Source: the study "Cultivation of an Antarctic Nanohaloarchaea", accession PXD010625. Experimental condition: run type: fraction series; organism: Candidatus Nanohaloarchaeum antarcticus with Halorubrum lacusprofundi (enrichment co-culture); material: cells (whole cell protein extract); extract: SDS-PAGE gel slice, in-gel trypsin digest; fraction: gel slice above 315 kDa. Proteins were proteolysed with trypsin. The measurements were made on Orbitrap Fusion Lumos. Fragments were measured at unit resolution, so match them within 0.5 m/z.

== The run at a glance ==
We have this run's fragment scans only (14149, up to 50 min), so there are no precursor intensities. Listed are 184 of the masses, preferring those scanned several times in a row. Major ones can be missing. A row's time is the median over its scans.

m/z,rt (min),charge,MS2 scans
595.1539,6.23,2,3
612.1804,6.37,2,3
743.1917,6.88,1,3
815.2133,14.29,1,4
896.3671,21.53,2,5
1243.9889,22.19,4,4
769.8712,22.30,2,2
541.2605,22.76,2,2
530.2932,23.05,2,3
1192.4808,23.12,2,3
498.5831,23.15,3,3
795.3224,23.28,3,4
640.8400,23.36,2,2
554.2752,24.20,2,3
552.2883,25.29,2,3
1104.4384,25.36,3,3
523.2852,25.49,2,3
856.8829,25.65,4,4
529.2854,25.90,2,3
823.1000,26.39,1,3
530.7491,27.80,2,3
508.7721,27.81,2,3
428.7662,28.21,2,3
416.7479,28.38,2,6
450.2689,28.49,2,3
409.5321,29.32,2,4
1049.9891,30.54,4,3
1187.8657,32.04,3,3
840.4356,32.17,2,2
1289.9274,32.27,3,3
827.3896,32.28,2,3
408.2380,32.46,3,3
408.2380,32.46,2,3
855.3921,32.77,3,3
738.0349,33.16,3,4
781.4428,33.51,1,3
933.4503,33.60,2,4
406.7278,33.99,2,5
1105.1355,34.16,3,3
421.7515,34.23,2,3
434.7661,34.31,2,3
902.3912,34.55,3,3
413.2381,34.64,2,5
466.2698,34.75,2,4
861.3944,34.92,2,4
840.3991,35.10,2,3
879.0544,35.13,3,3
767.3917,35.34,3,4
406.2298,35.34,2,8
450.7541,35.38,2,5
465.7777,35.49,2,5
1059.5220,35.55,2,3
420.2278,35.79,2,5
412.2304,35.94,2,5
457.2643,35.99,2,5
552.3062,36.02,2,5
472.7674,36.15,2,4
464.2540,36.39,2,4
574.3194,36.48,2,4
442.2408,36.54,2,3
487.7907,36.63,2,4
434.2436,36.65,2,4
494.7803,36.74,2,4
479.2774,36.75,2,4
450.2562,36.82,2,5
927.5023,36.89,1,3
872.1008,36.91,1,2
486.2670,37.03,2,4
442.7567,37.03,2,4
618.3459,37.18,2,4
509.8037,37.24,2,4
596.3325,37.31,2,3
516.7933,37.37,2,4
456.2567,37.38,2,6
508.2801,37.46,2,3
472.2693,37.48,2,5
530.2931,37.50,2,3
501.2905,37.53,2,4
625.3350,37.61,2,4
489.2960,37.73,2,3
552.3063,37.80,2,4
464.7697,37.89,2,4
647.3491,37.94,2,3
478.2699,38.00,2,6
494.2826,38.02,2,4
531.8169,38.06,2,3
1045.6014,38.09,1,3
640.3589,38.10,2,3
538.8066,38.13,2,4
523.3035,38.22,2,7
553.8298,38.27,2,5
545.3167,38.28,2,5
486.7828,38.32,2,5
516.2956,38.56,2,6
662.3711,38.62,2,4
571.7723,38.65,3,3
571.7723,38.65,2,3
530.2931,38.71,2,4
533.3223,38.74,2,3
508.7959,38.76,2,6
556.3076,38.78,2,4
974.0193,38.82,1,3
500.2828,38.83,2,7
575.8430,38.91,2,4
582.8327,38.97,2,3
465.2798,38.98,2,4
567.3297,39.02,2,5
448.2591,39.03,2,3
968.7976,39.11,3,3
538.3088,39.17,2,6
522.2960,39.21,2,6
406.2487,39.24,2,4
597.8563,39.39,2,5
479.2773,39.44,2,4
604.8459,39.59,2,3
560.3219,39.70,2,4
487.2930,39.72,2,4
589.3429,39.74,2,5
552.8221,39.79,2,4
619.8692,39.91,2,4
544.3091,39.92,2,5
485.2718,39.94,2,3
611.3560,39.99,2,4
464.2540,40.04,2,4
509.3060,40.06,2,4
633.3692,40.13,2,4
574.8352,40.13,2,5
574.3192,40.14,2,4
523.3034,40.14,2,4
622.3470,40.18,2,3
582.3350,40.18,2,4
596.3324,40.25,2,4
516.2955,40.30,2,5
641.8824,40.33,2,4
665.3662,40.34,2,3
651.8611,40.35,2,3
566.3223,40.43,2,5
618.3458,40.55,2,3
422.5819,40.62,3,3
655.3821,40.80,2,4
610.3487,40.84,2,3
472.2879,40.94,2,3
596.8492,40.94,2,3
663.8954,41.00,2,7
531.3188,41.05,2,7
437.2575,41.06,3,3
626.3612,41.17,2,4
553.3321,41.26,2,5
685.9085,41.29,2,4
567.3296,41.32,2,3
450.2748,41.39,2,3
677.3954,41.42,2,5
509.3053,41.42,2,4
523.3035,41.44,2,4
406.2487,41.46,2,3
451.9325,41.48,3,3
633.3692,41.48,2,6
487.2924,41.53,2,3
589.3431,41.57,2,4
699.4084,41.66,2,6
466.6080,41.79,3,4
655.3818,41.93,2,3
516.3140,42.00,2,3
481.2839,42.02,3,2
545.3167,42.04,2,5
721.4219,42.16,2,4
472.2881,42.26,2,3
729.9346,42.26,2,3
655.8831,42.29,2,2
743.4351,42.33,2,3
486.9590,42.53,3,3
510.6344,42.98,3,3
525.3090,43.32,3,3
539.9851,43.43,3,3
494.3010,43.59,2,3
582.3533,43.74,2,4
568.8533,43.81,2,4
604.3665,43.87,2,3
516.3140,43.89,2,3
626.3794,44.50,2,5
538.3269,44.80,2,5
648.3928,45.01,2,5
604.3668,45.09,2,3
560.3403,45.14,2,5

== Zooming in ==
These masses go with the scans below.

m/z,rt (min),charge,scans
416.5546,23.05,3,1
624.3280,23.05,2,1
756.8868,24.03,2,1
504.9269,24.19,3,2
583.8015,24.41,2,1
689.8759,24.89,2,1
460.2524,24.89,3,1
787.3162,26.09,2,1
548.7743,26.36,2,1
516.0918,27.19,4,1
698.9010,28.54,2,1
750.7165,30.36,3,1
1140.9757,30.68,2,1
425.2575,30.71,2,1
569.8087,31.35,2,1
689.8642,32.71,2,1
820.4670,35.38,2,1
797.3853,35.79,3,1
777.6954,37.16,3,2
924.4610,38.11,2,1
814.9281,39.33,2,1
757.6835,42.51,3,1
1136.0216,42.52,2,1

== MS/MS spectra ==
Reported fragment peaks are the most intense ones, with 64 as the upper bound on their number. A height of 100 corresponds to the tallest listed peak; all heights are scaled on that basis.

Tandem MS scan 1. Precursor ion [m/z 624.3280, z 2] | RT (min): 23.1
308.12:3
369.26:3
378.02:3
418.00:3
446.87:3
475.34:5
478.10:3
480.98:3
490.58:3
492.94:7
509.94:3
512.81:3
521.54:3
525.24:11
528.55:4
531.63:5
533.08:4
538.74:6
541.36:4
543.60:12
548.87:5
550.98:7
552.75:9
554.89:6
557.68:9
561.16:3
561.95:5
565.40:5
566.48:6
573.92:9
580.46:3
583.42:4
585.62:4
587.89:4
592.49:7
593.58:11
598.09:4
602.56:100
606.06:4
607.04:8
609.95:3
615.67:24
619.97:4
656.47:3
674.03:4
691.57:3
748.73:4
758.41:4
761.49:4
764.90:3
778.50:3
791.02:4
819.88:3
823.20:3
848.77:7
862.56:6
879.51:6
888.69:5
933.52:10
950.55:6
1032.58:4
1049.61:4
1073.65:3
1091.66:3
ID: TPVATGENRFR (99%)
Identified fragments:
308.12:3 "n/a"
369.26:3 "b_4"
378.02:3 "n/a"
418.00:3 "n/a"
446.87:3 "n/a"
475.34:5 "n/a"
478.10:3 "n/a"
480.98:3 "n/a"
490.58:3 "n/a"
492.94:7 "n/a"
509.94:3 "n/a"
512.81:3 "n/a"
521.54:3 "n/a"
525.24:11 "y_9^2"
528.55:4 "n/a"
531.63:5 "n/a"
533.08:4 "n/a"
538.74:6 "n/a"
541.36:4 "n/a"
543.60:12 "n/a"
548.87:5 "n/a"
550.98:7 "n/a"
552.75:9 "n/a"
554.89:6 "n/a"
557.68:9 "n/a"
561.16:3 "n/a"
561.95:5 "n/a"
565.40:5 "n/a"
566.48:6 "n/a"
573.92:9 "y_10^2"
580.46:3 "n/a"
583.42:4 "n/a"
585.62:4 "n/a"
587.89:4 "n/a"
592.49:7 "y_4"
593.58:11 "n/a"
598.09:4 "n/a"
602.56:100 "n/a"
606.06:4 "n/a"
607.04:8 "n/a"
609.95:3 "n/a"
615.67:24 "p-H2O^2"
619.97:4 "n/a"
656.47:3 "b_7"
674.03:4 "n/a"
691.57:3 "n/a"
748.73:4 "n/a"
758.41:4 "n/a"
761.49:4 "y_6-NH3"
764.90:3 "n/a"
778.50:3 "y_6"
791.02:4 "n/a"
819.88:3 "n/a"
823.20:3 "n/a"
848.77:7 "n/a"
862.56:6 "y_7-NH3"
879.51:6 "y_7"
888.69:5 "n/a"
933.52:10 "y_8-NH3"
950.55:6 "y_8"
1032.58:4 "y_9-NH3"
1049.61:4 "y_9"
1073.65:3 "b_10"
1091.66:3 "n/a"

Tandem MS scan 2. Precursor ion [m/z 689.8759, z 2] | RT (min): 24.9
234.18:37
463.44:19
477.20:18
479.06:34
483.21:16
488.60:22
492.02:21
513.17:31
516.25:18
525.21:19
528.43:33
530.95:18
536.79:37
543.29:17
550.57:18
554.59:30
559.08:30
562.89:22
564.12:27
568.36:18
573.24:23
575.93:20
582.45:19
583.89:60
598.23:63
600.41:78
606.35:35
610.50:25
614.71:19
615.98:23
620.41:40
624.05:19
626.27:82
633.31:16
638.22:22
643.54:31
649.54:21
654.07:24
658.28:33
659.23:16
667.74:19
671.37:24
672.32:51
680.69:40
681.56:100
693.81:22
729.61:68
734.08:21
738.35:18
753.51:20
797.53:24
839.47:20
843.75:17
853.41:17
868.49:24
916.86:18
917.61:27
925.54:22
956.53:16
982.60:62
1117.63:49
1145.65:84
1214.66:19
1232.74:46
ID: RALATIGNAGGYSK (99%)
Identified fragments:
234.18:37 "y_2"
463.44:19 "b_10^2"
477.20:18 "n/a"
479.06:34 "n/a"
483.21:16 "n/a"
488.60:22 "n/a"
492.02:21 "b_11^2"
513.17:31 "b_5"
516.25:18 "n/a"
525.21:19 "n/a"
528.43:33 "n/a"
530.95:18 "n/a"
536.79:37 "n/a"
543.29:17 "n/a"
550.57:18 "n/a"
554.59:30 "n/a"
559.08:30 "n/a"
562.89:22 "n/a"
564.12:27 "n/a"
568.36:18 "n/a"
573.24:23 "n/a"
575.93:20 "n/a"
582.45:19 "y_6"
583.89:60 "n/a"
598.23:63 "n/a"
600.41:78 "n/a"
606.35:35 "n/a"
610.50:25 "n/a"
614.71:19 "n/a"
615.98:23 "n/a"
620.41:40 "n/a"
624.05:19 "n/a"
626.27:82 "b_6"
633.31:16 "n/a"
638.22:22 "n/a"
643.54:31 "n/a"
649.54:21 "n/a"
654.07:24 "n/a"
658.28:33 "n/a"
659.23:16 "n/a"
667.74:19 "n/a"
671.37:24 "n/a"
672.32:51 "n/a"
680.69:40 "p-H2O^2"
681.56:100 "n/a"
693.81:22 "n/a"
729.61:68 "n/a"
734.08:21 "n/a"
738.35:18 "n/a"
753.51:20 "y_8"
797.53:24 "b_8"
839.47:20 "n/a"
843.75:17 "n/a"
853.41:17 "n/a"
868.49:24 "b_9"
916.86:18 "n/a"
917.61:27 "n/a"
925.54:22 "b_10"
956.53:16 "n/a"
982.60:62 "b_11"
1117.63:49 "n/a"
1145.65:84 "b_12"
1214.66:19 "b_13-H2O"
1232.74:46 "b_13"

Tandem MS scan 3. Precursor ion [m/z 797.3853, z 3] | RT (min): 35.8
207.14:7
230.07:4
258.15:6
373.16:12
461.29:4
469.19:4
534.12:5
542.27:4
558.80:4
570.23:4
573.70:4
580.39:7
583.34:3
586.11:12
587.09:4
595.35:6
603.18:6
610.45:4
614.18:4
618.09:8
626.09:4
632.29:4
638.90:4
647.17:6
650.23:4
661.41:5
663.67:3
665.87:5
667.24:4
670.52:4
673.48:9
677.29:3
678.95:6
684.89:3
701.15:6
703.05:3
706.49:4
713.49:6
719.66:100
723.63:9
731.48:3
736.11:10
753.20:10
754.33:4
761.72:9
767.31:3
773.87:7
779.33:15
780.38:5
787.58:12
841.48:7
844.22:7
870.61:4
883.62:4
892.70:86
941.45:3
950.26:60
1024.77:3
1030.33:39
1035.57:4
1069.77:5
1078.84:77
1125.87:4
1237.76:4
ID: AYPC(+57.02)DPIEVATAARDVAEASGAR (90%)
Identified fragments:
207.14:7 "a_2"
230.07:4 "n/a"
258.15:6 "n/a"
373.16:12 "y_4-NH3"
461.29:4 "y_5"
469.19:4 "n/a"
534.12:5 "n/a"
542.27:4 "n/a"
558.80:4 "n/a"
570.23:4 "n/a"
573.70:4 "n/a"
580.39:7 "n/a"
583.34:3 "n/a"
586.11:12 "n/a"
587.09:4 "n/a"
595.35:6 "n/a"
603.18:6 "n/a"
610.45:4 "n/a"
614.18:4 "n/a"
618.09:8 "n/a"
626.09:4 "n/a"
632.29:4 "n/a"
638.90:4 "n/a"
647.17:6 "n/a"
650.23:4 "n/a"
661.41:5 "y_7"
663.67:3 "n/a"
665.87:5 "n/a"
667.24:4 "n/a"
670.52:4 "n/a"
673.48:9 "y_14^2"
677.29:3 "n/a"
678.95:6 "n/a"
684.89:3 "n/a"
701.15:6 "n/a"
703.05:3 "n/a"
706.49:4 "n/a"
713.49:6 "n/a"
719.66:100 "y_21^3"
723.63:9 "n/a"
731.48:3 "n/a"
736.11:10 "n/a"
753.20:10 "n/a"
754.33:4 "n/a"
761.72:9 "n/a"
767.31:3 "n/a"
773.87:7 "n/a"
779.33:15 "n/a"
780.38:5 "n/a"
787.58:12 "y_16^2"
841.48:7 "n/a"
844.22:7 "y_17^2"
870.61:4 "n/a"
883.62:4 "n/a"
892.70:86 "y_18^2"
941.45:3 "n/a"
950.26:60 "y_19^2"
1024.77:3 "n/a"
1030.33:39 "y_20^2"
1035.57:4 "n/a"
1069.77:5 "n/a"
1078.84:77 "y_21^2"
1125.87:4 "n/a"
1237.76:4 "n/a"

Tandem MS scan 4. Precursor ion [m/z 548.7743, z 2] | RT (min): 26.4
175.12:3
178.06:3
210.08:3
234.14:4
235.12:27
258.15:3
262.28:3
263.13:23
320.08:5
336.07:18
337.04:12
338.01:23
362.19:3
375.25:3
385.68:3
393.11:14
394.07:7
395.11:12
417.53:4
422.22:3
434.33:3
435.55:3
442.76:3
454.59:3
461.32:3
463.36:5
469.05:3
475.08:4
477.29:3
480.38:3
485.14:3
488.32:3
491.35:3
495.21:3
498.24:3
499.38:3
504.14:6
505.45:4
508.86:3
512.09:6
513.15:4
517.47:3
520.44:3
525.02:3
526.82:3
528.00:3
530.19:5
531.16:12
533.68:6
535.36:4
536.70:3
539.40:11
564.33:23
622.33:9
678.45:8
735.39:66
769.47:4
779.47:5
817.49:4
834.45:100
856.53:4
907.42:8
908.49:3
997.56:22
ID: VYVGNPYER (90%)
Identified fragments:
175.12:3 "y_1"
178.06:3 "n/a"
210.08:3 "n/a"
234.14:4 "n/a"
235.12:27 "a_2"
258.15:3 "n/a"
262.28:3 "n/a"
263.13:23 "b_2"
320.08:5 "n/a"
336.07:18 "n/a"
337.04:12 "n/a"
338.01:23 "n/a"
362.19:3 "b_3"
375.25:3 "n/a"
385.68:3 "n/a"
393.11:14 "n/a"
394.07:7 "n/a"
395.11:12 "n/a"
417.53:4 "n/a"
422.22:3 "n/a"
434.33:3 "n/a"
435.55:3 "n/a"
442.76:3 "n/a"
454.59:3 "n/a"
461.32:3 "n/a"
463.36:5 "n/a"
469.05:3 "n/a"
475.08:4 "n/a"
477.29:3 "n/a"
480.38:3 "n/a"
485.14:3 "n/a"
488.32:3 "n/a"
491.35:3 "n/a"
495.21:3 "n/a"
498.24:3 "n/a"
499.38:3 "n/a"
504.14:6 "n/a"
505.45:4 "n/a"
508.86:3 "n/a"
512.09:6 "n/a"
513.15:4 "n/a"
517.47:3 "n/a"
520.44:3 "n/a"
525.02:3 "n/a"
526.82:3 "n/a"
528.00:3 "n/a"
530.19:5 "n/a"
531.16:12 "n/a"
533.68:6 "n/a"
535.36:4 "n/a"
536.70:3 "n/a"
539.40:11 "n/a"
564.33:23 "y_4"
622.33:9 "n/a"
678.45:8 "y_5"
735.39:66 "y_6"
769.47:4 "n/a"
779.47:5 "n/a"
817.49:4 "y_7-NH3"
834.45:100 "y_7"
856.53:4 "n/a"
907.42:8 "n/a"
908.49:3 "n/a"
997.56:22 "y_8"

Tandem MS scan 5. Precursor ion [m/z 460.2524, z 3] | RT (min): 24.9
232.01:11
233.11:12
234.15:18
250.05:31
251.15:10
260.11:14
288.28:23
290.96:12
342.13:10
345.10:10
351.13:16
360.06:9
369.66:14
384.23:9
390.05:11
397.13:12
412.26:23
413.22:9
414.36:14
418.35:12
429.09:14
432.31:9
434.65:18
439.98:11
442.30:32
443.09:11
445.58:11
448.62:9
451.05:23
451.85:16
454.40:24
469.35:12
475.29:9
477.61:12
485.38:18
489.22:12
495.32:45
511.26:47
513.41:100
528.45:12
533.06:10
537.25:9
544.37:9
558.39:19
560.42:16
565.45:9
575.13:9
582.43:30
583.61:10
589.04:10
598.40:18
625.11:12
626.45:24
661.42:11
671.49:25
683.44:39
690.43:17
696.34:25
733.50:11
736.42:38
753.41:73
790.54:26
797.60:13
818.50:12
The same neutral mass as scan 2, at another charge and at about the same time. Shared peaks include that scan's b_5, b_6, y_2, y_6 and y_8.
ID: RALATIGNAGGYSK (99%)
Identified fragments:
232.01:11 "n/a"
233.11:12 "n/a"
234.15:18 "y_2"
250.05:31 "n/a"
251.15:10 "n/a"
260.11:14 "n/a"
288.28:23 "n/a"
290.96:12 "n/a"
342.13:10 "n/a"
345.10:10 "n/a"
351.13:16 "n/a"
360.06:9 "n/a"
369.66:14 "n/a"
384.23:9 "n/a"
390.05:11 "n/a"
397.13:12 "n/a"
412.26:23 "b_4"
413.22:9 "n/a"
414.36:14 "n/a"
418.35:12 "n/a"
429.09:14 "n/a"
432.31:9 "n/a"
434.65:18 "n/a"
439.98:11 "n/a"
442.30:32 "n/a"
443.09:11 "n/a"
445.58:11 "n/a"
448.62:9 "n/a"
451.05:23 "n/a"
451.85:16 "n/a"
454.40:24 "n/a"
469.35:12 "n/a"
475.29:9 "n/a"
477.61:12 "n/a"
485.38:18 "n/a"
489.22:12 "n/a"
495.32:45 "b_5-H2O"
511.26:47 "y_5"
513.41:100 "b_5"
528.45:12 "n/a"
533.06:10 "n/a"
537.25:9 "n/a"
544.37:9 "n/a"
558.39:19 "n/a"
560.42:16 "n/a"
565.45:9 "n/a"
575.13:9 "n/a"
582.43:30 "y_6"
583.61:10 "y_6+i"
589.04:10 "n/a"
598.40:18 "n/a"
625.11:12 "n/a"
626.45:24 "b_6"
661.42:11 "n/a"
671.49:25 "n/a"
683.44:39 "b_7"
690.43:17 "n/a"
696.34:25 "y_7"
733.50:11 "n/a"
736.42:38 "n/a"
753.41:73 "y_8"
790.54:26 "n/a"
797.60:13 "n/a"
818.50:12 "n/a"

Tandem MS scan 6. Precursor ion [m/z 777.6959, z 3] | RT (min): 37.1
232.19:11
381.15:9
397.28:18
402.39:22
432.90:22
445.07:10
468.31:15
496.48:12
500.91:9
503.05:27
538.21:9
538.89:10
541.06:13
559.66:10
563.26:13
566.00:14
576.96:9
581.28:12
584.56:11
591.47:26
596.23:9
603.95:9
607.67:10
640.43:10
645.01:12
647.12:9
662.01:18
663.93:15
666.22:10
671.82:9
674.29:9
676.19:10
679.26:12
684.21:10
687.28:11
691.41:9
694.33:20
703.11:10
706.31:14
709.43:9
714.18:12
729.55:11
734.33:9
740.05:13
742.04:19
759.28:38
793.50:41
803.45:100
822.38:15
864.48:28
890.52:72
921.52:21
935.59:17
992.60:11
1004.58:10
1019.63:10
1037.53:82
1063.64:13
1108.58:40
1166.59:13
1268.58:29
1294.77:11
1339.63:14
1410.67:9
ID: GAPPADAELVAAC(+57.02)AFSPDMVEGR (99%)
Identified fragments:
232.19:11 "y_2"
381.15:9 "n/a"
397.28:18 "n/a"
402.39:22 "y_7^2"
432.90:22 "n/a"
445.07:10 "n/a"
468.31:15 "n/a"
496.48:12 "n/a"
500.91:9 "n/a"
503.05:27 "n/a"
538.21:9 "n/a"
538.89:10 "n/a"
541.06:13 "n/a"
559.66:10 "n/a"
563.26:13 "n/a"
566.00:14 "n/a"
576.96:9 "n/a"
581.28:12 "n/a"
584.56:11 "n/a"
591.47:26 "y_5"
596.23:9 "n/a"
603.95:9 "n/a"
607.67:10 "n/a"
640.43:10 "n/a"
645.01:12 "n/a"
647.12:9 "n/a"
662.01:18 "n/a"
663.93:15 "n/a"
666.22:10 "n/a"
671.82:9 "n/a"
674.29:9 "n/a"
676.19:10 "n/a"
679.26:12 "n/a"
684.21:10 "n/a"
687.28:11 "n/a"
691.41:9 "b_8-H2O"
694.33:20 "n/a"
703.11:10 "n/a"
706.31:14 "y_6"
709.43:9 "b_8"
714.18:12 "n/a"
729.55:11 "n/a"
734.33:9 "n/a"
740.05:13 "n/a"
742.04:19 "n/a"
759.28:38 "n/a"
793.50:41 "n/a"
803.45:100 "y_7"
822.38:15 "b_9"
864.48:28 "n/a"
890.52:72 "y_8"
921.52:21 "b_10"
935.59:17 "n/a"
992.60:11 "b_11"
1004.58:10 "n/a"
1019.63:10 "n/a"
1037.53:82 "y_9"
1063.64:13 "b_12"
1108.58:40 "y_10"
1166.59:13 "n/a"
1268.58:29 "y_11"
1294.77:11 "b_14"
1339.63:14 "y_12"
1410.67:9 "y_13"

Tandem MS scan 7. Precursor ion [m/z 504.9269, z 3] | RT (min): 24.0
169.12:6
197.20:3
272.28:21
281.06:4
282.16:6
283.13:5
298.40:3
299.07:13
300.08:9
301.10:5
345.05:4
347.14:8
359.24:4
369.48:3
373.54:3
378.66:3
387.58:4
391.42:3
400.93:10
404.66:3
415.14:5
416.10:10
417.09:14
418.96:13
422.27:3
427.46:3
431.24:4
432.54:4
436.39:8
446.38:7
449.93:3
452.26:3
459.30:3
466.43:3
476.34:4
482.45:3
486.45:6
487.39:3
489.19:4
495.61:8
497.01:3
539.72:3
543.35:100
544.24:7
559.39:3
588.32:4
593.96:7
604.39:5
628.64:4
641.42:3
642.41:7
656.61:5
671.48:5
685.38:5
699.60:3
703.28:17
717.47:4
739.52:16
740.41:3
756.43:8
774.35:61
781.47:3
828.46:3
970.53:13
ID: SKGADEDAPVPVTAR (99%)
Identified fragments:
169.12:6 "n/a"
197.20:3 "n/a"
272.28:21 "y_5^2"
281.06:4 "n/a"
282.16:6 "n/a"
283.13:5 "n/a"
298.40:3 "n/a"
299.07:13 "n/a"
300.08:9 "n/a"
301.10:5 "n/a"
345.05:4 "n/a"
347.14:8 "y_3"
359.24:4 "n/a"
369.48:3 "n/a"
373.54:3 "n/a"
378.66:3 "n/a"
387.58:4 "n/a"
391.42:3 "n/a"
400.93:10 "n/a"
404.66:3 "n/a"
415.14:5 "n/a"
416.10:10 "n/a"
417.09:14 "n/a"
418.96:13 "n/a"
422.27:3 "n/a"
427.46:3 "n/a"
431.24:4 "n/a"
432.54:4 "n/a"
436.39:8 "b_9^2"
446.38:7 "y_4"
449.93:3 "n/a"
452.26:3 "n/a"
459.30:3 "b_5"
466.43:3 "n/a"
476.34:4 "n/a"
482.45:3 "n/a"
486.45:6 "n/a"
487.39:3 "n/a"
489.19:4 "n/a"
495.61:8 "n/a"
497.01:3 "n/a"
539.72:3 "n/a"
543.35:100 "y_5"
544.24:7 "y_5+i"
559.39:3 "n/a"
588.32:4 "b_6"
593.96:7 "n/a"
604.39:5 "n/a"
628.64:4 "n/a"
641.42:3 "n/a"
642.41:7 "y_6"
656.61:5 "n/a"
671.48:5 "n/a"
685.38:5 "n/a"
699.60:3 "n/a"
703.28:17 "b_7"
717.47:4 "n/a"
739.52:16 "y_7"
740.41:3 "y_7+i"
756.43:8 "n/a"
774.35:61 "b_8"
781.47:3 "n/a"
828.46:3 "n/a"
970.53:13 "b_10"

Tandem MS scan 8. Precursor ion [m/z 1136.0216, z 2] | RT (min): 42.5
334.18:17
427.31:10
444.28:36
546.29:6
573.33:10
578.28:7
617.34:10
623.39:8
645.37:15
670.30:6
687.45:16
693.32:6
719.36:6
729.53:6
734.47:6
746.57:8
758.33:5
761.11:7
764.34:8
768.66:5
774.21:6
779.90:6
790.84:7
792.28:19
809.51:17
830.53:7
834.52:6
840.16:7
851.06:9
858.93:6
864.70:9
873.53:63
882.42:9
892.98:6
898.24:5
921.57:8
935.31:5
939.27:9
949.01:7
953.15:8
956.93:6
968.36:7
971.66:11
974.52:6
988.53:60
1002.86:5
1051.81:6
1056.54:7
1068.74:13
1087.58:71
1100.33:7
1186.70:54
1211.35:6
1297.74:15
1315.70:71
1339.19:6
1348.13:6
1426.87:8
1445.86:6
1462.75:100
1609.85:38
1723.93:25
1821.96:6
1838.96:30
ID: GEFVDNFFEVVDWNEPATR (99%)
Identified fragments:
334.18:17 "b_3"
427.31:10 "y_4-NH3"
444.28:36 "y_4"
546.29:6 "n/a"
573.33:10 "y_5"
578.28:7 "n/a"
617.34:10 "n/a"
623.39:8 "n/a"
645.37:15 "b_6-NH3"
670.30:6 "y_6-NH3"
687.45:16 "y_6"
693.32:6 "n/a"
719.36:6 "n/a"
729.53:6 "n/a"
734.47:6 "n/a"
746.57:8 "n/a"
758.33:5 "n/a"
761.11:7 "n/a"
764.34:8 "n/a"
768.66:5 "n/a"
774.21:6 "n/a"
779.90:6 "n/a"
790.84:7 "n/a"
792.28:19 "b_7-NH3"
809.51:17 "b_7"
830.53:7 "n/a"
834.52:6 "n/a"
840.16:7 "n/a"
851.06:9 "n/a"
858.93:6 "n/a"
864.70:9 "n/a"
873.53:63 "y_7"
882.42:9 "n/a"
892.98:6 "n/a"
898.24:5 "n/a"
921.57:8 "n/a"
935.31:5 "n/a"
939.27:9 "n/a"
949.01:7 "n/a"
953.15:8 "n/a"
956.93:6 "n/a"
968.36:7 "n/a"
971.66:11 "n/a"
974.52:6 "n/a"
988.53:60 "y_8"
1002.86:5 "n/a"
1051.81:6 "n/a"
1056.54:7 "n/a"
1068.74:13 "n/a"
1087.58:71 "y_9"
1100.33:7 "n/a"
1186.70:54 "y_10"
1211.35:6 "n/a"
1297.74:15 "y_11-H2O"
1315.70:71 "y_11"
1339.19:6 "n/a"
1348.13:6 "n/a"
1426.87:8 "n/a"
1445.86:6 "y_12-NH3"
1462.75:100 "y_12"
1609.85:38 "y_13"
1723.93:25 "y_14"
1821.96:6 "y_15-NH3"
1838.96:30 "y_15"

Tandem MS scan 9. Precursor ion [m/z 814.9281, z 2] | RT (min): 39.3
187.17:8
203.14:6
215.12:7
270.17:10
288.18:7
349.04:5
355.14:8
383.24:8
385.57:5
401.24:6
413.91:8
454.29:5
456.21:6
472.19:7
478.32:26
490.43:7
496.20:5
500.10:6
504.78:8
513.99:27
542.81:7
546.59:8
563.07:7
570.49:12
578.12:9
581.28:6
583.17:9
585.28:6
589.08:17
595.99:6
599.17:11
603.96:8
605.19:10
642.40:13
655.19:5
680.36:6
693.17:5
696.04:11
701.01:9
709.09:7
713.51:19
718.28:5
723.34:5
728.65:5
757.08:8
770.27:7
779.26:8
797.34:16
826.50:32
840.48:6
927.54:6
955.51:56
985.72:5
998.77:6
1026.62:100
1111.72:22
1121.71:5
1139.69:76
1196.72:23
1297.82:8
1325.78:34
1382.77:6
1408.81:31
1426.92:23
ID: DAVREAALEALGETLA (99%)
Identified fragments:
187.17:8 "b_2"
203.14:6 "y_2"
215.12:7 "n/a"
270.17:10 "n/a"
288.18:7 "n/a"
349.04:5 "n/a"
355.14:8 "n/a"
383.24:8 "n/a"
385.57:5 "n/a"
401.24:6 "n/a"
413.91:8 "n/a"
454.29:5 "n/a"
456.21:6 "n/a"
472.19:7 "n/a"
478.32:26 "b_9^2"
490.43:7 "y_5"
496.20:5 "n/a"
500.10:6 "n/a"
504.78:8 "n/a"
513.99:27 "b_10^2"
542.81:7 "n/a"
546.59:8 "n/a"
563.07:7 "n/a"
570.49:12 "b_11^2"
578.12:9 "n/a"
581.28:6 "n/a"
583.17:9 "n/a"
585.28:6 "n/a"
589.08:17 "n/a"
595.99:6 "n/a"
599.17:11 "b_12^2"
603.96:8 "n/a"
605.19:10 "n/a"
642.40:13 "b_6"
655.19:5 "n/a"
680.36:6 "n/a"
693.17:5 "n/a"
696.04:11 "n/a"
701.01:9 "n/a"
709.09:7 "n/a"
713.51:19 "b_7"
718.28:5 "n/a"
723.34:5 "n/a"
728.65:5 "n/a"
757.08:8 "n/a"
770.27:7 "n/a"
779.26:8 "n/a"
797.34:16 "n/a"
826.50:32 "b_8"
840.48:6 "n/a"
927.54:6 "a_9"
955.51:56 "b_9"
985.72:5 "n/a"
998.77:6 "n/a"
1026.62:100 "b_10"
1111.72:22 "a_11"
1121.71:5 "b_11-H2O"
1139.69:76 "b_11"
1196.72:23 "b_12"
1297.82:8 "a_13"
1325.78:34 "b_13"
1382.77:6 "n/a"
1408.81:31 "b_14-H2O"
1426.92:23 "b_14"

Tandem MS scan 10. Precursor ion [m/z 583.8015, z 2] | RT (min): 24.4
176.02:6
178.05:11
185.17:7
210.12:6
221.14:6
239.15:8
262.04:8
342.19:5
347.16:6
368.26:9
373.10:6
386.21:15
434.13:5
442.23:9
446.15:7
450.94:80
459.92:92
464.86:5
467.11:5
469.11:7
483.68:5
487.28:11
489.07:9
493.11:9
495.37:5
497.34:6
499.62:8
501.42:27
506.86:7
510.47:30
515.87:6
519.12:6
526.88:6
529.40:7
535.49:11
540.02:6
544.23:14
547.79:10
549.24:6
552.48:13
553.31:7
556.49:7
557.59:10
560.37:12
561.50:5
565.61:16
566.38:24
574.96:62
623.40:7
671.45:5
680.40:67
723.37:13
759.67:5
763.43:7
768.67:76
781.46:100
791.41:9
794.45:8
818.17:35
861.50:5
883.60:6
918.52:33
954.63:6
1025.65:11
ID: FTHTGATYLR (99%)
Identified fragments:
176.02:6 "n/a"
178.05:11 "n/a"
185.17:7 "n/a"
210.12:6 "n/a"
221.14:6 "a_2"
239.15:8 "n/a"
262.04:8 "n/a"
342.19:5 "n/a"
347.16:6 "n/a"
368.26:9 "b_3-H2O"
373.10:6 "n/a"
386.21:15 "b_3"
434.13:5 "n/a"
442.23:9 "n/a"
446.15:7 "n/a"
450.94:80 "y_8-H2O^2"
459.92:92 "y_8^2"
464.86:5 "n/a"
467.11:5 "n/a"
469.11:7 "n/a"
483.68:5 "n/a"
487.28:11 "b_4"
489.07:9 "n/a"
493.11:9 "n/a"
495.37:5 "n/a"
497.34:6 "n/a"
499.62:8 "n/a"
501.42:27 "y_9-H2O^2"
506.86:7 "n/a"
510.47:30 "y_9^2"
515.87:6 "n/a"
519.12:6 "n/a"
526.88:6 "n/a"
529.40:7 "n/a"
535.49:11 "n/a"
540.02:6 "n/a"
544.23:14 "b_5"
547.79:10 "n/a"
549.24:6 "n/a"
552.48:13 "y_4"
553.31:7 "n/a"
556.49:7 "n/a"
557.59:10 "n/a"
560.37:12 "n/a"
561.50:5 "n/a"
565.61:16 "n/a"
566.38:24 "n/a"
574.96:62 "p-H2O^2"
623.40:7 "y_5"
671.45:5 "n/a"
680.40:67 "y_6"
723.37:13 "n/a"
759.67:5 "n/a"
763.43:7 "y_7-H2O"
768.67:76 "n/a"
781.46:100 "y_7"
791.41:9 "n/a"
794.45:8 "n/a"
818.17:35 "n/a"
861.50:5 "b_8-H2O"
883.60:6 "n/a"
918.52:33 "y_8"
954.63:6 "n/a"
1025.65:11 "n/a"

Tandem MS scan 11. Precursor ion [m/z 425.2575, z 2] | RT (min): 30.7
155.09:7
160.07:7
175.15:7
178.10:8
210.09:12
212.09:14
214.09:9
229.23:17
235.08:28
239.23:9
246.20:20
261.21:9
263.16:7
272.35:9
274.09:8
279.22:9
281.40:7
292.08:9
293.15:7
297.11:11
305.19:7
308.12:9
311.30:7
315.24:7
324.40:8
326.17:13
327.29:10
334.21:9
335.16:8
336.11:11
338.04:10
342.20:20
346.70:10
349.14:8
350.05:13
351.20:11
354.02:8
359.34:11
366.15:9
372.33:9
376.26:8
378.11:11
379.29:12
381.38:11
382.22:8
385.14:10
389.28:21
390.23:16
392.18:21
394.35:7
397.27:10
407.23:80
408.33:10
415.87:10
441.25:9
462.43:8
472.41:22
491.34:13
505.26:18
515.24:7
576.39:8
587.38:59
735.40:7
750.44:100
ID: VYDLIVK (95%)
Identified fragments:
155.09:7 "n/a"
160.07:7 "n/a"
175.15:7 "n/a"
178.10:8 "n/a"
210.09:12 "n/a"
212.09:14 "n/a"
214.09:9 "n/a"
229.23:17 "n/a"
235.08:28 "a_2"
239.23:9 "n/a"
246.20:20 "y_2"
261.21:9 "n/a"
263.16:7 "b_2"
272.35:9 "n/a"
274.09:8 "n/a"
279.22:9 "n/a"
281.40:7 "n/a"
292.08:9 "n/a"
293.15:7 "n/a"
297.11:11 "n/a"
305.19:7 "n/a"
308.12:9 "n/a"
311.30:7 "n/a"
315.24:7 "n/a"
324.40:8 "n/a"
326.17:13 "n/a"
327.29:10 "n/a"
334.21:9 "n/a"
335.16:8 "n/a"
336.11:11 "n/a"
338.04:10 "n/a"
342.20:20 "n/a"
346.70:10 "n/a"
349.14:8 "n/a"
350.05:13 "n/a"
351.20:11 "n/a"
354.02:8 "n/a"
359.34:11 "y_3"
366.15:9 "n/a"
372.33:9 "n/a"
376.26:8 "n/a"
378.11:11 "b_3"
379.29:12 "n/a"
381.38:11 "n/a"
382.22:8 "n/a"
385.14:10 "n/a"
389.28:21 "n/a"
390.23:16 "n/a"
392.18:21 "n/a"
394.35:7 "n/a"
397.27:10 "n/a"
407.23:80 "n/a"
408.33:10 "n/a"
415.87:10 "n/a"
441.25:9 "n/a"
462.43:8 "n/a"
472.41:22 "y_4"
491.34:13 "b_4"
505.26:18 "n/a"
515.24:7 "n/a"
576.39:8 "n/a"
587.38:59 "y_5"
735.40:7 "n/a"
750.44:100 "y_6"

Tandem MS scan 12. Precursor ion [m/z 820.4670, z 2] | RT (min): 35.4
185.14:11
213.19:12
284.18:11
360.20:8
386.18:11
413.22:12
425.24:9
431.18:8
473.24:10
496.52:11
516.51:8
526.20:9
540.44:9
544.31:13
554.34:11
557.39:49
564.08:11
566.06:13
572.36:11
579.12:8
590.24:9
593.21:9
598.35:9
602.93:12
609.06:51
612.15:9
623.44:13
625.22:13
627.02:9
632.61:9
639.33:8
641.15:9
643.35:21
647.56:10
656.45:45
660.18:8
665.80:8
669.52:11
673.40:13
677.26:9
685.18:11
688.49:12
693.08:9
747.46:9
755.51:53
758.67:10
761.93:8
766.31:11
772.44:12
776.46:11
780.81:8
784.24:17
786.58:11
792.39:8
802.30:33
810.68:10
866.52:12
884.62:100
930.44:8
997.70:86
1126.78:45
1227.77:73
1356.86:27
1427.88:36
ID: VLAETEIEVVPAITR (99%)
Identified fragments:
185.14:11 "a_2"
213.19:12 "b_2"
284.18:11 "b_3"
360.20:8 "n/a"
386.18:11 "n/a"
413.22:12 "b_4"
425.24:9 "n/a"
431.18:8 "n/a"
473.24:10 "n/a"
496.52:11 "n/a"
516.51:8 "n/a"
526.20:9 "n/a"
540.44:9 "y_5-NH3"
544.31:13 "n/a"
554.34:11 "n/a"
557.39:49 "y_5"
564.08:11 "y_10^2"
566.06:13 "n/a"
572.36:11 "n/a"
579.12:8 "n/a"
590.24:9 "n/a"
593.21:9 "n/a"
598.35:9 "n/a"
602.93:12 "n/a"
609.06:51 "n/a"
612.15:9 "n/a"
623.44:13 "n/a"
625.22:13 "n/a"
627.02:9 "n/a"
632.61:9 "n/a"
639.33:8 "n/a"
641.15:9 "n/a"
643.35:21 "b_6"
647.56:10 "n/a"
656.45:45 "y_6"
660.18:8 "n/a"
665.80:8 "n/a"
669.52:11 "n/a"
673.40:13 "n/a"
677.26:9 "n/a"
685.18:11 "n/a"
688.49:12 "n/a"
693.08:9 "n/a"
747.46:9 "n/a"
755.51:53 "y_7"
758.67:10 "n/a"
761.93:8 "n/a"
766.31:11 "n/a"
772.44:12 "n/a"
776.46:11 "n/a"
780.81:8 "n/a"
784.24:17 "n/a"
786.58:11 "n/a"
792.39:8 "n/a"
802.30:33 "n/a"
810.68:10 "n/a"
866.52:12 "y_8-H2O"
884.62:100 "y_8"
930.44:8 "n/a"
997.70:86 "y_9"
1126.78:45 "y_10"
1227.77:73 "y_11"
1356.86:27 "y_12"
1427.88:36 "y_13"

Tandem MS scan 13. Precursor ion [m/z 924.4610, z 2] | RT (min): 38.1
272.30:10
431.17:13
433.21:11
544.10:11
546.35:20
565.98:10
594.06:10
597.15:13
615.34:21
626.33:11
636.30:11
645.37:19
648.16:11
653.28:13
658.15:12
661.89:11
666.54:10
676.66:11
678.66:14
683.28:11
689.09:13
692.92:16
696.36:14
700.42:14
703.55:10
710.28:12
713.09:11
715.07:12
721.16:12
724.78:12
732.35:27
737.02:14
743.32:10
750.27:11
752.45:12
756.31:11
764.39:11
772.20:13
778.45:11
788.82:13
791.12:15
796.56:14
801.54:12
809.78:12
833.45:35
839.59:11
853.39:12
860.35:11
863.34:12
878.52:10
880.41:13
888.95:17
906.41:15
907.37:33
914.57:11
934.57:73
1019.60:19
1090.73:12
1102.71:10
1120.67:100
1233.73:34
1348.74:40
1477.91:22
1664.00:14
ID: AIDAEDLWTTSVLSGNR (99%)
Identified fragments:
272.30:10 "a_3 or y_2-NH3"
431.17:13 "n/a"
433.21:11 "y_4"
544.10:11 "n/a"
546.35:20 "y_5"
565.98:10 "n/a"
594.06:10 "n/a"
597.15:13 "n/a"
615.34:21 "b_6"
626.33:11 "n/a"
636.30:11 "n/a"
645.37:19 "y_6"
648.16:11 "n/a"
653.28:13 "n/a"
658.15:12 "n/a"
661.89:11 "n/a"
666.54:10 "n/a"
676.66:11 "n/a"
678.66:14 "n/a"
683.28:11 "n/a"
689.09:13 "n/a"
692.92:16 "n/a"
696.36:14 "n/a"
700.42:14 "a_7"
703.55:10 "n/a"
710.28:12 "n/a"
713.09:11 "n/a"
715.07:12 "n/a"
721.16:12 "n/a"
724.78:12 "n/a"
732.35:27 "y_7"
737.02:14 "n/a"
743.32:10 "n/a"
750.27:11 "n/a"
752.45:12 "n/a"
756.31:11 "n/a"
764.39:11 "n/a"
772.20:13 "n/a"
778.45:11 "n/a"
788.82:13 "n/a"
791.12:15 "n/a"
796.56:14 "n/a"
801.54:12 "n/a"
809.78:12 "n/a"
833.45:35 "y_8"
839.59:11 "n/a"
853.39:12 "n/a"
860.35:11 "n/a"
863.34:12 "n/a"
878.52:10 "n/a"
880.41:13 "n/a"
888.95:17 "y_16^2"
906.41:15 "n/a"
907.37:33 "n/a"
914.57:11 "b_8"
934.57:73 "y_9"
1019.60:19 "n/a"
1090.73:12 "n/a"
1102.71:10 "n/a"
1120.67:100 "y_10"
1233.73:34 "y_11"
1348.74:40 "y_12"
1477.91:22 "y_13"
1664.00:14 "y_15"

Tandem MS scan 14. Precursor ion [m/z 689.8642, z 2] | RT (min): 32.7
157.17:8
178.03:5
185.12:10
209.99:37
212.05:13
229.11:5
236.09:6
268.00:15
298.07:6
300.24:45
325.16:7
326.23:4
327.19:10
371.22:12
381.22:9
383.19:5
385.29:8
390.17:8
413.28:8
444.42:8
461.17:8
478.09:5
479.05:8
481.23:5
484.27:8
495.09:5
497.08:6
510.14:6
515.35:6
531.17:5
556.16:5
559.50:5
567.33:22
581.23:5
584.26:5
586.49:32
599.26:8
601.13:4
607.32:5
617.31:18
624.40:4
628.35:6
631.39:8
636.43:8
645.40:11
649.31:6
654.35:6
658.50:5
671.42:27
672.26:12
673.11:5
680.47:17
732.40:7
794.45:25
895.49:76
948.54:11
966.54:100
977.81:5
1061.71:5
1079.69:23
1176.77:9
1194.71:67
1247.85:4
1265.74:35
ID: IADLATNLGEYAK (99%)
Identified fragments:
157.17:8 "a_2"
178.03:5 "n/a"
185.12:10 "b_2"
209.99:37 "n/a"
212.05:13 "n/a"
229.11:5 "n/a"
236.09:6 "n/a"
268.00:15 "n/a"
298.07:6 "n/a"
300.24:45 "b_3"
325.16:7 "n/a"
326.23:4 "n/a"
327.19:10 "n/a"
371.22:12 "n/a"
381.22:9 "y_3"
383.19:5 "n/a"
385.29:8 "a_4"
390.17:8 "n/a"
413.28:8 "b_4"
444.42:8 "n/a"
461.17:8 "n/a"
478.09:5 "n/a"
479.05:8 "n/a"
481.23:5 "n/a"
484.27:8 "b_5"
495.09:5 "n/a"
497.08:6 "n/a"
510.14:6 "y_4"
515.35:6 "n/a"
531.17:5 "n/a"
556.16:5 "n/a"
559.50:5 "n/a"
567.33:22 "y_5"
581.23:5 "n/a"
584.26:5 "n/a"
586.49:32 "n/a"
599.26:8 "n/a"
601.13:4 "n/a"
607.32:5 "n/a"
617.31:18 "n/a"
624.40:4 "n/a"
628.35:6 "n/a"
631.39:8 "n/a"
636.43:8 "n/a"
645.40:11 "n/a"
649.31:6 "n/a"
654.35:6 "n/a"
658.50:5 "n/a"
671.42:27 "a_7"
672.26:12 "n/a"
673.11:5 "n/a"
680.47:17 "y_6"
732.40:7 "n/a"
794.45:25 "y_7"
895.49:76 "y_8"
948.54:11 "y_9-H2O"
966.54:100 "y_9"
977.81:5 "n/a"
1061.71:5 "y_10-H2O"
1079.69:23 "y_10"
1176.77:9 "y_11-H2O"
1194.71:67 "y_11"
1247.85:4 "n/a"
1265.74:35 "y_12"

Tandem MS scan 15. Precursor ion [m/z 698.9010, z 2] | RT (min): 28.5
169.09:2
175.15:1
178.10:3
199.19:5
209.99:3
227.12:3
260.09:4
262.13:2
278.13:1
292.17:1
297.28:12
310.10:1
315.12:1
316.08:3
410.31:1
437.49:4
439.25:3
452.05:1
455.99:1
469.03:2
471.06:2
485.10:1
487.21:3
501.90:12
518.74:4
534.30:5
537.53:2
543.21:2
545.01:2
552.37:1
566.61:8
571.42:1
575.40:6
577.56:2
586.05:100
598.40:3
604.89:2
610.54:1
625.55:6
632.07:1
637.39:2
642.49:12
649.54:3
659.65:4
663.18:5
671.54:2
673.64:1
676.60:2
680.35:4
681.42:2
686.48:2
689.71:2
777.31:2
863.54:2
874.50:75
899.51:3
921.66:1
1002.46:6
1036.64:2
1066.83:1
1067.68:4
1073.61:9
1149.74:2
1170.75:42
ID: ILPAKPQDYVPR (99%)
Identified fragments:
169.09:2 "n/a"
175.15:1 "n/a"
178.10:3 "n/a"
199.19:5 "a_2"
209.99:3 "n/a"
227.12:3 "b_2"
260.09:4 "n/a"
262.13:2 "n/a"
278.13:1 "n/a"
292.17:1 "n/a"
297.28:12 "n/a"
310.10:1 "n/a"
315.12:1 "n/a"
316.08:3 "n/a"
410.31:1 "n/a"
437.49:4 "n/a"
439.25:3 "n/a"
452.05:1 "n/a"
455.99:1 "n/a"
469.03:2 "n/a"
471.06:2 "n/a"
485.10:1 "n/a"
487.21:3 "n/a"
501.90:12 "y_8^2"
518.74:4 "n/a"
534.30:5 "y_4"
537.53:2 "n/a"
543.21:2 "n/a"
545.01:2 "n/a"
552.37:1 "n/a"
566.61:8 "n/a"
571.42:1 "n/a"
575.40:6 "n/a"
577.56:2 "n/a"
586.05:100 "y_10^2"
598.40:3 "n/a"
604.89:2 "n/a"
610.54:1 "n/a"
625.55:6 "n/a"
632.07:1 "n/a"
637.39:2 "n/a"
642.49:12 "y_11^2"
649.54:3 "y_5"
659.65:4 "n/a"
663.18:5 "n/a"
671.54:2 "n/a"
673.64:1 "n/a"
676.60:2 "n/a"
680.35:4 "n/a"
681.42:2 "n/a"
686.48:2 "n/a"
689.71:2 "n/a"
777.31:2 "y_6"
863.54:2 "b_8"
874.50:75 "y_7"
899.51:3 "n/a"
921.66:1 "n/a"
1002.46:6 "y_8"
1036.64:2 "n/a"
1066.83:1 "n/a"
1067.68:4 "n/a"
1073.61:9 "y_9"
1149.74:2 "n/a"
1170.75:42 "y_10"

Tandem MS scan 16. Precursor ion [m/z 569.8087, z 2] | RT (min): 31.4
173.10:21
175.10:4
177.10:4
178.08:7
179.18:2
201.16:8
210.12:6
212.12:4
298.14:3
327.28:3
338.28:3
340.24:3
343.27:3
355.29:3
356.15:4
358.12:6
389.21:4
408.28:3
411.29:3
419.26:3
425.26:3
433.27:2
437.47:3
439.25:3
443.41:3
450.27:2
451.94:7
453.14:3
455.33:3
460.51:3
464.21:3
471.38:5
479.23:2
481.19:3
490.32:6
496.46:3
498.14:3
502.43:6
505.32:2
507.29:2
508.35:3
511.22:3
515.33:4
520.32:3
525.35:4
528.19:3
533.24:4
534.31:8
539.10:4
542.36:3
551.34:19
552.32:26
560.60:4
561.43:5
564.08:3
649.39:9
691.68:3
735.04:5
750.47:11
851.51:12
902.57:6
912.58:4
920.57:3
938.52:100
ID: TVSTTFLVDR (99%)
Identified fragments:
173.10:21 "a_2"
175.10:4 "y_1"
177.10:4 "n/a"
178.08:7 "n/a"
179.18:2 "n/a"
201.16:8 "b_2"
210.12:6 "n/a"
212.12:4 "n/a"
298.14:3 "n/a"
327.28:3 "n/a"
338.28:3 "n/a"
340.24:3 "n/a"
343.27:3 "n/a"
355.29:3 "n/a"
356.15:4 "n/a"
358.12:6 "n/a"
389.21:4 "n/a"
408.28:3 "n/a"
411.29:3 "n/a"
419.26:3 "n/a"
425.26:3 "n/a"
433.27:2 "n/a"
437.47:3 "n/a"
439.25:3 "n/a"
443.41:3 "n/a"
450.27:2 "n/a"
451.94:7 "n/a"
453.14:3 "n/a"
455.33:3 "n/a"
460.51:3 "n/a"
464.21:3 "n/a"
471.38:5 "n/a"
479.23:2 "n/a"
481.19:3 "n/a"
490.32:6 "b_5"
496.46:3 "n/a"
498.14:3 "n/a"
502.43:6 "y_4"
505.32:2 "n/a"
507.29:2 "n/a"
508.35:3 "n/a"
511.22:3 "n/a"
515.33:4 "n/a"
520.32:3 "n/a"
525.35:4 "n/a"
528.19:3 "n/a"
533.24:4 "n/a"
534.31:8 "n/a"
539.10:4 "n/a"
542.36:3 "n/a"
551.34:19 "n/a"
552.32:26 "n/a"
560.60:4 "n/a"
561.43:5 "n/a"
564.08:3 "n/a"
649.39:9 "y_5"
691.68:3 "n/a"
735.04:5 "n/a"
750.47:11 "y_6 or b_7"
851.51:12 "y_7"
902.57:6 "n/a"
912.58:4 "n/a"
920.57:3 "y_8-H2O"
938.52:100 "y_8"

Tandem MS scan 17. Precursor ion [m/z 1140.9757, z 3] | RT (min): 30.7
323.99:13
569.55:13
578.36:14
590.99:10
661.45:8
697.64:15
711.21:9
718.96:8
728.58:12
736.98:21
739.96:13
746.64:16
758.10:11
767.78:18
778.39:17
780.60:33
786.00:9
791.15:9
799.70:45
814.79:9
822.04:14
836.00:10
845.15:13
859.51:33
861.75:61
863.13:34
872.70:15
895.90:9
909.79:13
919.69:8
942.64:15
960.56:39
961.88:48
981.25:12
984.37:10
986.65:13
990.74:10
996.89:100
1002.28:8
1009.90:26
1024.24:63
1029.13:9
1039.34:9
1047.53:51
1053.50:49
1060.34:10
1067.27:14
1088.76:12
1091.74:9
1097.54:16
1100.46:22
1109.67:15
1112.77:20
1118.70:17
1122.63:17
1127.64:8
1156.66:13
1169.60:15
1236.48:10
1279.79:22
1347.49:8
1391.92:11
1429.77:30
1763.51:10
ID: none found

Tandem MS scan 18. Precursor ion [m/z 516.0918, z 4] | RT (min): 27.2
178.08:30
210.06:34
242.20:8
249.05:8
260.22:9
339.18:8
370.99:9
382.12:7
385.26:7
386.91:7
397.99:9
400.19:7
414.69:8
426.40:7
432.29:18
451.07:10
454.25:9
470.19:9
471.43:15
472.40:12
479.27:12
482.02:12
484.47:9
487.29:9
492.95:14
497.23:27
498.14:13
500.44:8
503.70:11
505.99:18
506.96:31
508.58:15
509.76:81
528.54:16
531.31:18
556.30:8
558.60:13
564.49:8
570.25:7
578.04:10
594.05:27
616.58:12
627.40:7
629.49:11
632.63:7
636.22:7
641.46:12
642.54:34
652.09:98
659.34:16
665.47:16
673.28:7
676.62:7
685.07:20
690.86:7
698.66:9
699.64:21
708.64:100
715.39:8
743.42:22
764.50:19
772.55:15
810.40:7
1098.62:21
ID: unknown

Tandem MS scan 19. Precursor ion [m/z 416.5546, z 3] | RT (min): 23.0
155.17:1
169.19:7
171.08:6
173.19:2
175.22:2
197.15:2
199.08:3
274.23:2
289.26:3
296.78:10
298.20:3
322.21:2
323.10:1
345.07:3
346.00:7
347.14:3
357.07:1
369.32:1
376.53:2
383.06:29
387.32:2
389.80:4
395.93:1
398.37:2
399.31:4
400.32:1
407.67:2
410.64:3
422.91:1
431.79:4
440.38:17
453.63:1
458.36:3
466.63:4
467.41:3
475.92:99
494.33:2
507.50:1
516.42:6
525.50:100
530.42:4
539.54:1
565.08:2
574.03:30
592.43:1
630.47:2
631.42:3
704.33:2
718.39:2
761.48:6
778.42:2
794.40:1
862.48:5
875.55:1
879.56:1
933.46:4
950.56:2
ID: TPVATGENRFR (99%)
Identified fragments:
155.17:1 "n/a"
169.19:7 "n/a"
171.08:6 "a_2"
173.19:2 "n/a"
175.22:2 "y_1"
197.15:2 "n/a"
199.08:3 "b_2"
274.23:2 "n/a"
289.26:3 "n/a"
296.78:10 "y_4^2"
298.20:3 "b_3"
322.21:2 "y_2"
323.10:1 "n/a"
345.07:3 "n/a"
346.00:7 "n/a"
347.14:3 "n/a"
357.07:1 "n/a"
369.32:1 "n/a"
376.53:2 "n/a"
383.06:29 "y_10^3"
387.32:2 "n/a"
389.80:4 "y_6^2"
395.93:1 "n/a"
398.37:2 "n/a"
399.31:4 "n/a"
400.32:1 "n/a"
407.67:2 "n/a"
410.64:3 "n/a"
422.91:1 "n/a"
431.79:4 "n/a"
440.38:17 "y_7^2"
453.63:1 "n/a"
458.36:3 "n/a"
466.63:4 "n/a"
467.41:3 "n/a"
475.92:99 "y_8^2"
494.33:2 "n/a"
507.50:1 "n/a"
516.42:6 "n/a"
525.50:100 "y_9^2"
530.42:4 "n/a"
539.54:1 "n/a"
565.08:2 "n/a"
574.03:30 "y_10^2"
592.43:1 "n/a"
630.47:2 "n/a"
631.42:3 "n/a"
704.33:2 "n/a"
718.39:2 "n/a"
761.48:6 "n/a"
778.42:2 "n/a"
794.40:1 "n/a"
862.48:5 "n/a"
875.55:1 "n/a"
879.56:1 "n/a"
933.46:4 "y_8-NH3"
950.56:2 "n/a"

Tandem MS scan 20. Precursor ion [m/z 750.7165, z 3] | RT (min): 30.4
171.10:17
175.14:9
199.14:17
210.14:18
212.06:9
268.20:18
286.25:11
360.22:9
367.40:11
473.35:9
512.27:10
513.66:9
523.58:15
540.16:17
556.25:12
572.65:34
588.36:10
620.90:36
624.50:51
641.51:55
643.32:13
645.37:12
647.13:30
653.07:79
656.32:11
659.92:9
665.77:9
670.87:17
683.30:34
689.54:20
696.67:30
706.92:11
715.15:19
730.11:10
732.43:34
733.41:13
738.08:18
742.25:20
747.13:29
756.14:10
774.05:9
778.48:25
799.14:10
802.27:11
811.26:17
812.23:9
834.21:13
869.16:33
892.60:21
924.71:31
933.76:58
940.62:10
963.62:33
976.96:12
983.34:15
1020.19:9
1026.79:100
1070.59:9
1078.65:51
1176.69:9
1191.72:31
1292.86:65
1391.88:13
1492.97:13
ID: VVSVEDETVTIDANHPLAGQR (99%)
Identified fragments:
171.10:17 "n/a"
175.14:9 "y_1"
199.14:17 "b_2"
210.14:18 "n/a"
212.06:9 "n/a"
268.20:18 "b_3-H2O"
286.25:11 "b_3"
360.22:9 "y_3"
367.40:11 "b_4-H2O"
473.35:9 "n/a"
512.27:10 "n/a"
513.66:9 "n/a"
523.58:15 "n/a"
540.16:17 "y_10^2"
556.25:12 "n/a"
572.65:34 "n/a"
588.36:10 "n/a"
620.90:36 "n/a"
624.50:51 "n/a"
641.51:55 "y_6"
643.32:13 "n/a"
645.37:12 "n/a"
647.13:30 "y_12^2"
653.07:79 "n/a"
656.32:11 "n/a"
659.92:9 "n/a"
665.77:9 "n/a"
670.87:17 "n/a"
683.30:34 "n/a"
689.54:20 "n/a"
696.67:30 "y_13^2"
706.92:11 "n/a"
715.15:19 "n/a"
730.11:10 "n/a"
732.43:34 "n/a"
733.41:13 "n/a"
738.08:18 "y_14-H2O^2"
742.25:20 "n/a"
747.13:29 "y_14^2"
756.14:10 "n/a"
774.05:9 "n/a"
778.48:25 "y_7"
799.14:10 "n/a"
802.27:11 "n/a"
811.26:17 "n/a"
812.23:9 "n/a"
834.21:13 "n/a"
869.16:33 "y_16^2"
892.60:21 "y_8"
924.71:31 "y_17-H2O^2"
933.76:58 "y_17^2"
940.62:10 "b_9-H2O"
963.62:33 "y_9"
976.96:12 "n/a"
983.34:15 "y_18^2"
1020.19:9 "n/a"
1026.79:100 "y_19^2"
1070.59:9 "n/a"
1078.65:51 "y_10"
1176.69:9 "n/a"
1191.72:31 "y_11"
1292.86:65 "y_12"
1391.88:13 "y_13"
1492.97:13 "y_14"

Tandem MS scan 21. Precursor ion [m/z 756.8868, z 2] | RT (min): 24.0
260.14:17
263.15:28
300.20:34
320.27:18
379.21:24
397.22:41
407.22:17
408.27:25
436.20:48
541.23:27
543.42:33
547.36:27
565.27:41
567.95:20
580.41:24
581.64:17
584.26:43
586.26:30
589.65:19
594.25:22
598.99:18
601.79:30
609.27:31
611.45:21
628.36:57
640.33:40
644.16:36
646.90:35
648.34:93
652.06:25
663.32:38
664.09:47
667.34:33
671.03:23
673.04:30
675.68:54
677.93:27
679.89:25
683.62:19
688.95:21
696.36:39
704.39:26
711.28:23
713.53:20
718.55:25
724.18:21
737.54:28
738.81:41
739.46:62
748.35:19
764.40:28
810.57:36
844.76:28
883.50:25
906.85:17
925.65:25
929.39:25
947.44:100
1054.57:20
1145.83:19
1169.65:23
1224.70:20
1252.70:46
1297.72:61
ID: SKGADEDAPVPVTAR (99%)
Identified fragments:
260.14:17 "n/a"
263.15:28 "n/a"
300.20:34 "n/a"
320.27:18 "n/a"
379.21:24 "n/a"
397.22:41 "n/a"
407.22:17 "n/a"
408.27:25 "n/a"
436.20:48 "n/a"
541.23:27 "n/a"
543.42:33 "y_5"
547.36:27 "n/a"
565.27:41 "n/a"
567.95:20 "n/a"
580.41:24 "n/a"
581.64:17 "n/a"
584.26:43 "n/a"
586.26:30 "n/a"
589.65:19 "n/a"
594.25:22 "n/a"
598.99:18 "n/a"
601.79:30 "n/a"
609.27:31 "n/a"
611.45:21 "n/a"
628.36:57 "n/a"
640.33:40 "n/a"
644.16:36 "n/a"
646.90:35 "n/a"
648.34:93 "n/a"
652.06:25 "n/a"
663.32:38 "n/a"
664.09:47 "n/a"
667.34:33 "n/a"
671.03:23 "n/a"
673.04:30 "n/a"
675.68:54 "n/a"
677.93:27 "n/a"
679.89:25 "n/a"
683.62:19 "n/a"
688.95:21 "n/a"
696.36:39 "n/a"
704.39:26 "n/a"
711.28:23 "n/a"
713.53:20 "y_14^2"
718.55:25 "n/a"
724.18:21 "n/a"
737.54:28 "n/a"
738.81:41 "n/a"
739.46:62 "y_7"
748.35:19 "n/a"
764.40:28 "n/a"
810.57:36 "y_8"
844.76:28 "n/a"
883.50:25 "n/a"
906.85:17 "n/a"
925.65:25 "y_9"
929.39:25 "n/a"
947.44:100 "n/a"
1054.57:20 "y_10"
1145.83:19 "n/a"
1169.65:23 "y_11"
1224.70:20 "n/a"
1252.70:46 "n/a"
1297.72:61 "y_13"

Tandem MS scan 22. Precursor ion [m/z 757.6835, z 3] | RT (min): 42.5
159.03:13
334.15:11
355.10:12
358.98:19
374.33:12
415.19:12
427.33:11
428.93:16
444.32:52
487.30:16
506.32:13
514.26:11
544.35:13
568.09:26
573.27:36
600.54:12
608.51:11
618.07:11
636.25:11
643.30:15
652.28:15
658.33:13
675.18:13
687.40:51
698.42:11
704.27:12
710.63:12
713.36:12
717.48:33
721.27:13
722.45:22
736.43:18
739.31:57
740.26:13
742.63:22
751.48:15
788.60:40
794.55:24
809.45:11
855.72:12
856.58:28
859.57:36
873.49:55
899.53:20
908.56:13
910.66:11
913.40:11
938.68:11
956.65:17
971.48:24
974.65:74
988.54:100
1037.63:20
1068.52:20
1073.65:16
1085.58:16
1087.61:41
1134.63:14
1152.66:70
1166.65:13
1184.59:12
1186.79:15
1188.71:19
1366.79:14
The same neutral mass as scan 8, in a different charge state and at about the same time. Recurring here: that scan's b_7, y_4, y_5, y_6, y_7, y_8, y_9 and y_10.
ID: GEFVDNFFEVVDWNEPATR (99%)
Identified fragments:
159.03:13 "n/a"
334.15:11 "b_3"
355.10:12 "n/a"
358.98:19 "n/a"
374.33:12 "n/a"
415.19:12 "b_4-H2O"
427.33:11 "y_4-NH3"
428.93:16 "n/a"
444.32:52 "y_4"
487.30:16 "n/a"
506.32:13 "n/a"
514.26:11 "n/a"
544.35:13 "y_9^2"
568.09:26 "n/a"
573.27:36 "y_5"
600.54:12 "n/a"
608.51:11 "n/a"
618.07:11 "n/a"
636.25:11 "n/a"
643.30:15 "n/a"
652.28:15 "n/a"
658.33:13 "y_11^2"
675.18:13 "n/a"
687.40:51 "y_6"
698.42:11 "n/a"
704.27:12 "n/a"
710.63:12 "n/a"
713.36:12 "n/a"
717.48:33 "n/a"
721.27:13 "n/a"
722.45:22 "n/a"
736.43:18 "n/a"
739.31:57 "n/a"
740.26:13 "n/a"
742.63:22 "n/a"
751.48:15 "n/a"
788.60:40 "n/a"
794.55:24 "n/a"
809.45:11 "b_7"
855.72:12 "n/a"
856.58:28 "n/a"
859.57:36 "n/a"
873.49:55 "y_7"
899.53:20 "n/a"
908.56:13 "n/a"
910.66:11 "n/a"
913.40:11 "n/a"
938.68:11 "n/a"
956.65:17 "n/a"
971.48:24 "y_8-NH3"
974.65:74 "n/a"
988.54:100 "y_8"
1037.63:20 "n/a"
1068.52:20 "b_9-NH3"
1073.65:16 "n/a"
1085.58:16 "b_9"
1087.61:41 "y_9"
1134.63:14 "n/a"
1152.66:70 "n/a"
1166.65:13 "n/a"
1184.59:12 "b_10"
1186.79:15 "y_10"
1188.71:19 "n/a"
1366.79:14 "n/a"

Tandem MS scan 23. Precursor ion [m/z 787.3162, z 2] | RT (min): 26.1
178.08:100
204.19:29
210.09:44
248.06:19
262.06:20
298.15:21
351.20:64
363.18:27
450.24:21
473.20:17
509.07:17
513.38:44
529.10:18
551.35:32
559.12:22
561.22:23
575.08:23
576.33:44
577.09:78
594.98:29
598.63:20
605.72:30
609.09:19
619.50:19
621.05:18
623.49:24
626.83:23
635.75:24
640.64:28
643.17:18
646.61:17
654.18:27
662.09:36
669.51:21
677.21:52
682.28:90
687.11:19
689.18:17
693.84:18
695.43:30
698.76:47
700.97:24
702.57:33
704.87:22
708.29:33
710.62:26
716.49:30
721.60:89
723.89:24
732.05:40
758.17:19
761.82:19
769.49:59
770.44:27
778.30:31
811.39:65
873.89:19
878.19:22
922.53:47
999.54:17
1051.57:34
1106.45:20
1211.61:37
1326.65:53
ID: C(+57.02)SDC(+57.02)ENEQTVFGK (99%)
Identified fragments:
178.08:100 "n/a"
204.19:29 "y_2"
210.09:44 "n/a"
248.06:19 "b_2"
262.06:20 "n/a"
298.15:21 "n/a"
351.20:64 "y_3"
363.18:27 "b_3"
450.24:21 "y_4"
473.20:17 "n/a"
509.07:17 "n/a"
513.38:44 "n/a"
529.10:18 "n/a"
551.35:32 "y_5"
559.12:22 "n/a"
561.22:23 "n/a"
575.08:23 "n/a"
576.33:44 "n/a"
577.09:78 "n/a"
594.98:29 "n/a"
598.63:20 "n/a"
605.72:30 "n/a"
609.09:19 "n/a"
619.50:19 "n/a"
621.05:18 "n/a"
623.49:24 "n/a"
626.83:23 "n/a"
635.75:24 "n/a"
640.64:28 "n/a"
643.17:18 "n/a"
646.61:17 "n/a"
654.18:27 "n/a"
662.09:36 "n/a"
669.51:21 "n/a"
677.21:52 "n/a"
682.28:90 "n/a"
687.11:19 "n/a"
689.18:17 "n/a"
693.84:18 "n/a"
695.43:30 "n/a"
698.76:47 "n/a"
700.97:24 "n/a"
702.57:33 "n/a"
704.87:22 "n/a"
708.29:33 "n/a"
710.62:26 "n/a"
716.49:30 "n/a"
721.60:89 "n/a"
723.89:24 "n/a"
732.05:40 "n/a"
758.17:19 "n/a"
761.82:19 "n/a"
769.49:59 "n/a"
770.44:27 "n/a"
778.30:31 "p-H2O^2"
811.39:65 "n/a"
873.89:19 "n/a"
878.19:22 "b_7-NH3"
922.53:47 "y_8"
999.54:17 "n/a"
1051.57:34 "y_9"
1106.45:20 "b_9-H2O"
1211.61:37 "y_10"
1326.65:53 "y_11"

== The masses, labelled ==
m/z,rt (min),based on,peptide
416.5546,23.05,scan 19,TPVATGENRFR
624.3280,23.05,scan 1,TPVATGENRFR
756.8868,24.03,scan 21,SKGADEDAPVPVTAR
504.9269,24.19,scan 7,SKGADEDAPVPVTAR
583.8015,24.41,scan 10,FTHTGATYLR
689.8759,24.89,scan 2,RALATIGNAGGYSK
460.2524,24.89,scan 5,RALATIGNAGGYSK
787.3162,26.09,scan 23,C(+57.02)SDC(+57.02)ENEQTVFGK
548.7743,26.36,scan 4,VYVGNPYER
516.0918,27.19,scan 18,unknown
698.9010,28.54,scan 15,ILPAKPQDYVPR
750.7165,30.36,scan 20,VVSVEDETVTIDANHPLAGQR
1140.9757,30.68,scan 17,unknown
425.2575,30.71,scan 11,VYDLIVK
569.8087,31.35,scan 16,TVSTTFLVDR
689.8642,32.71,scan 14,IADLATNLGEYAK
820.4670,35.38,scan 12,VLAETEIEVVPAITR
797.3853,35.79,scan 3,AYPC(+57.02)DPIEVATAARDVAEASGAR
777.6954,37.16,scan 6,GAPPADAELVAAC(+57.02)AFSPDMVEGR
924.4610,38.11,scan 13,AIDAEDLWTTSVLSGNR
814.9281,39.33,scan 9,DAVREAALEALGETLA
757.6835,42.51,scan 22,GEFVDNFFEVVDWNEPATR
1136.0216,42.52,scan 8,GEFVDNFFEVVDWNEPATR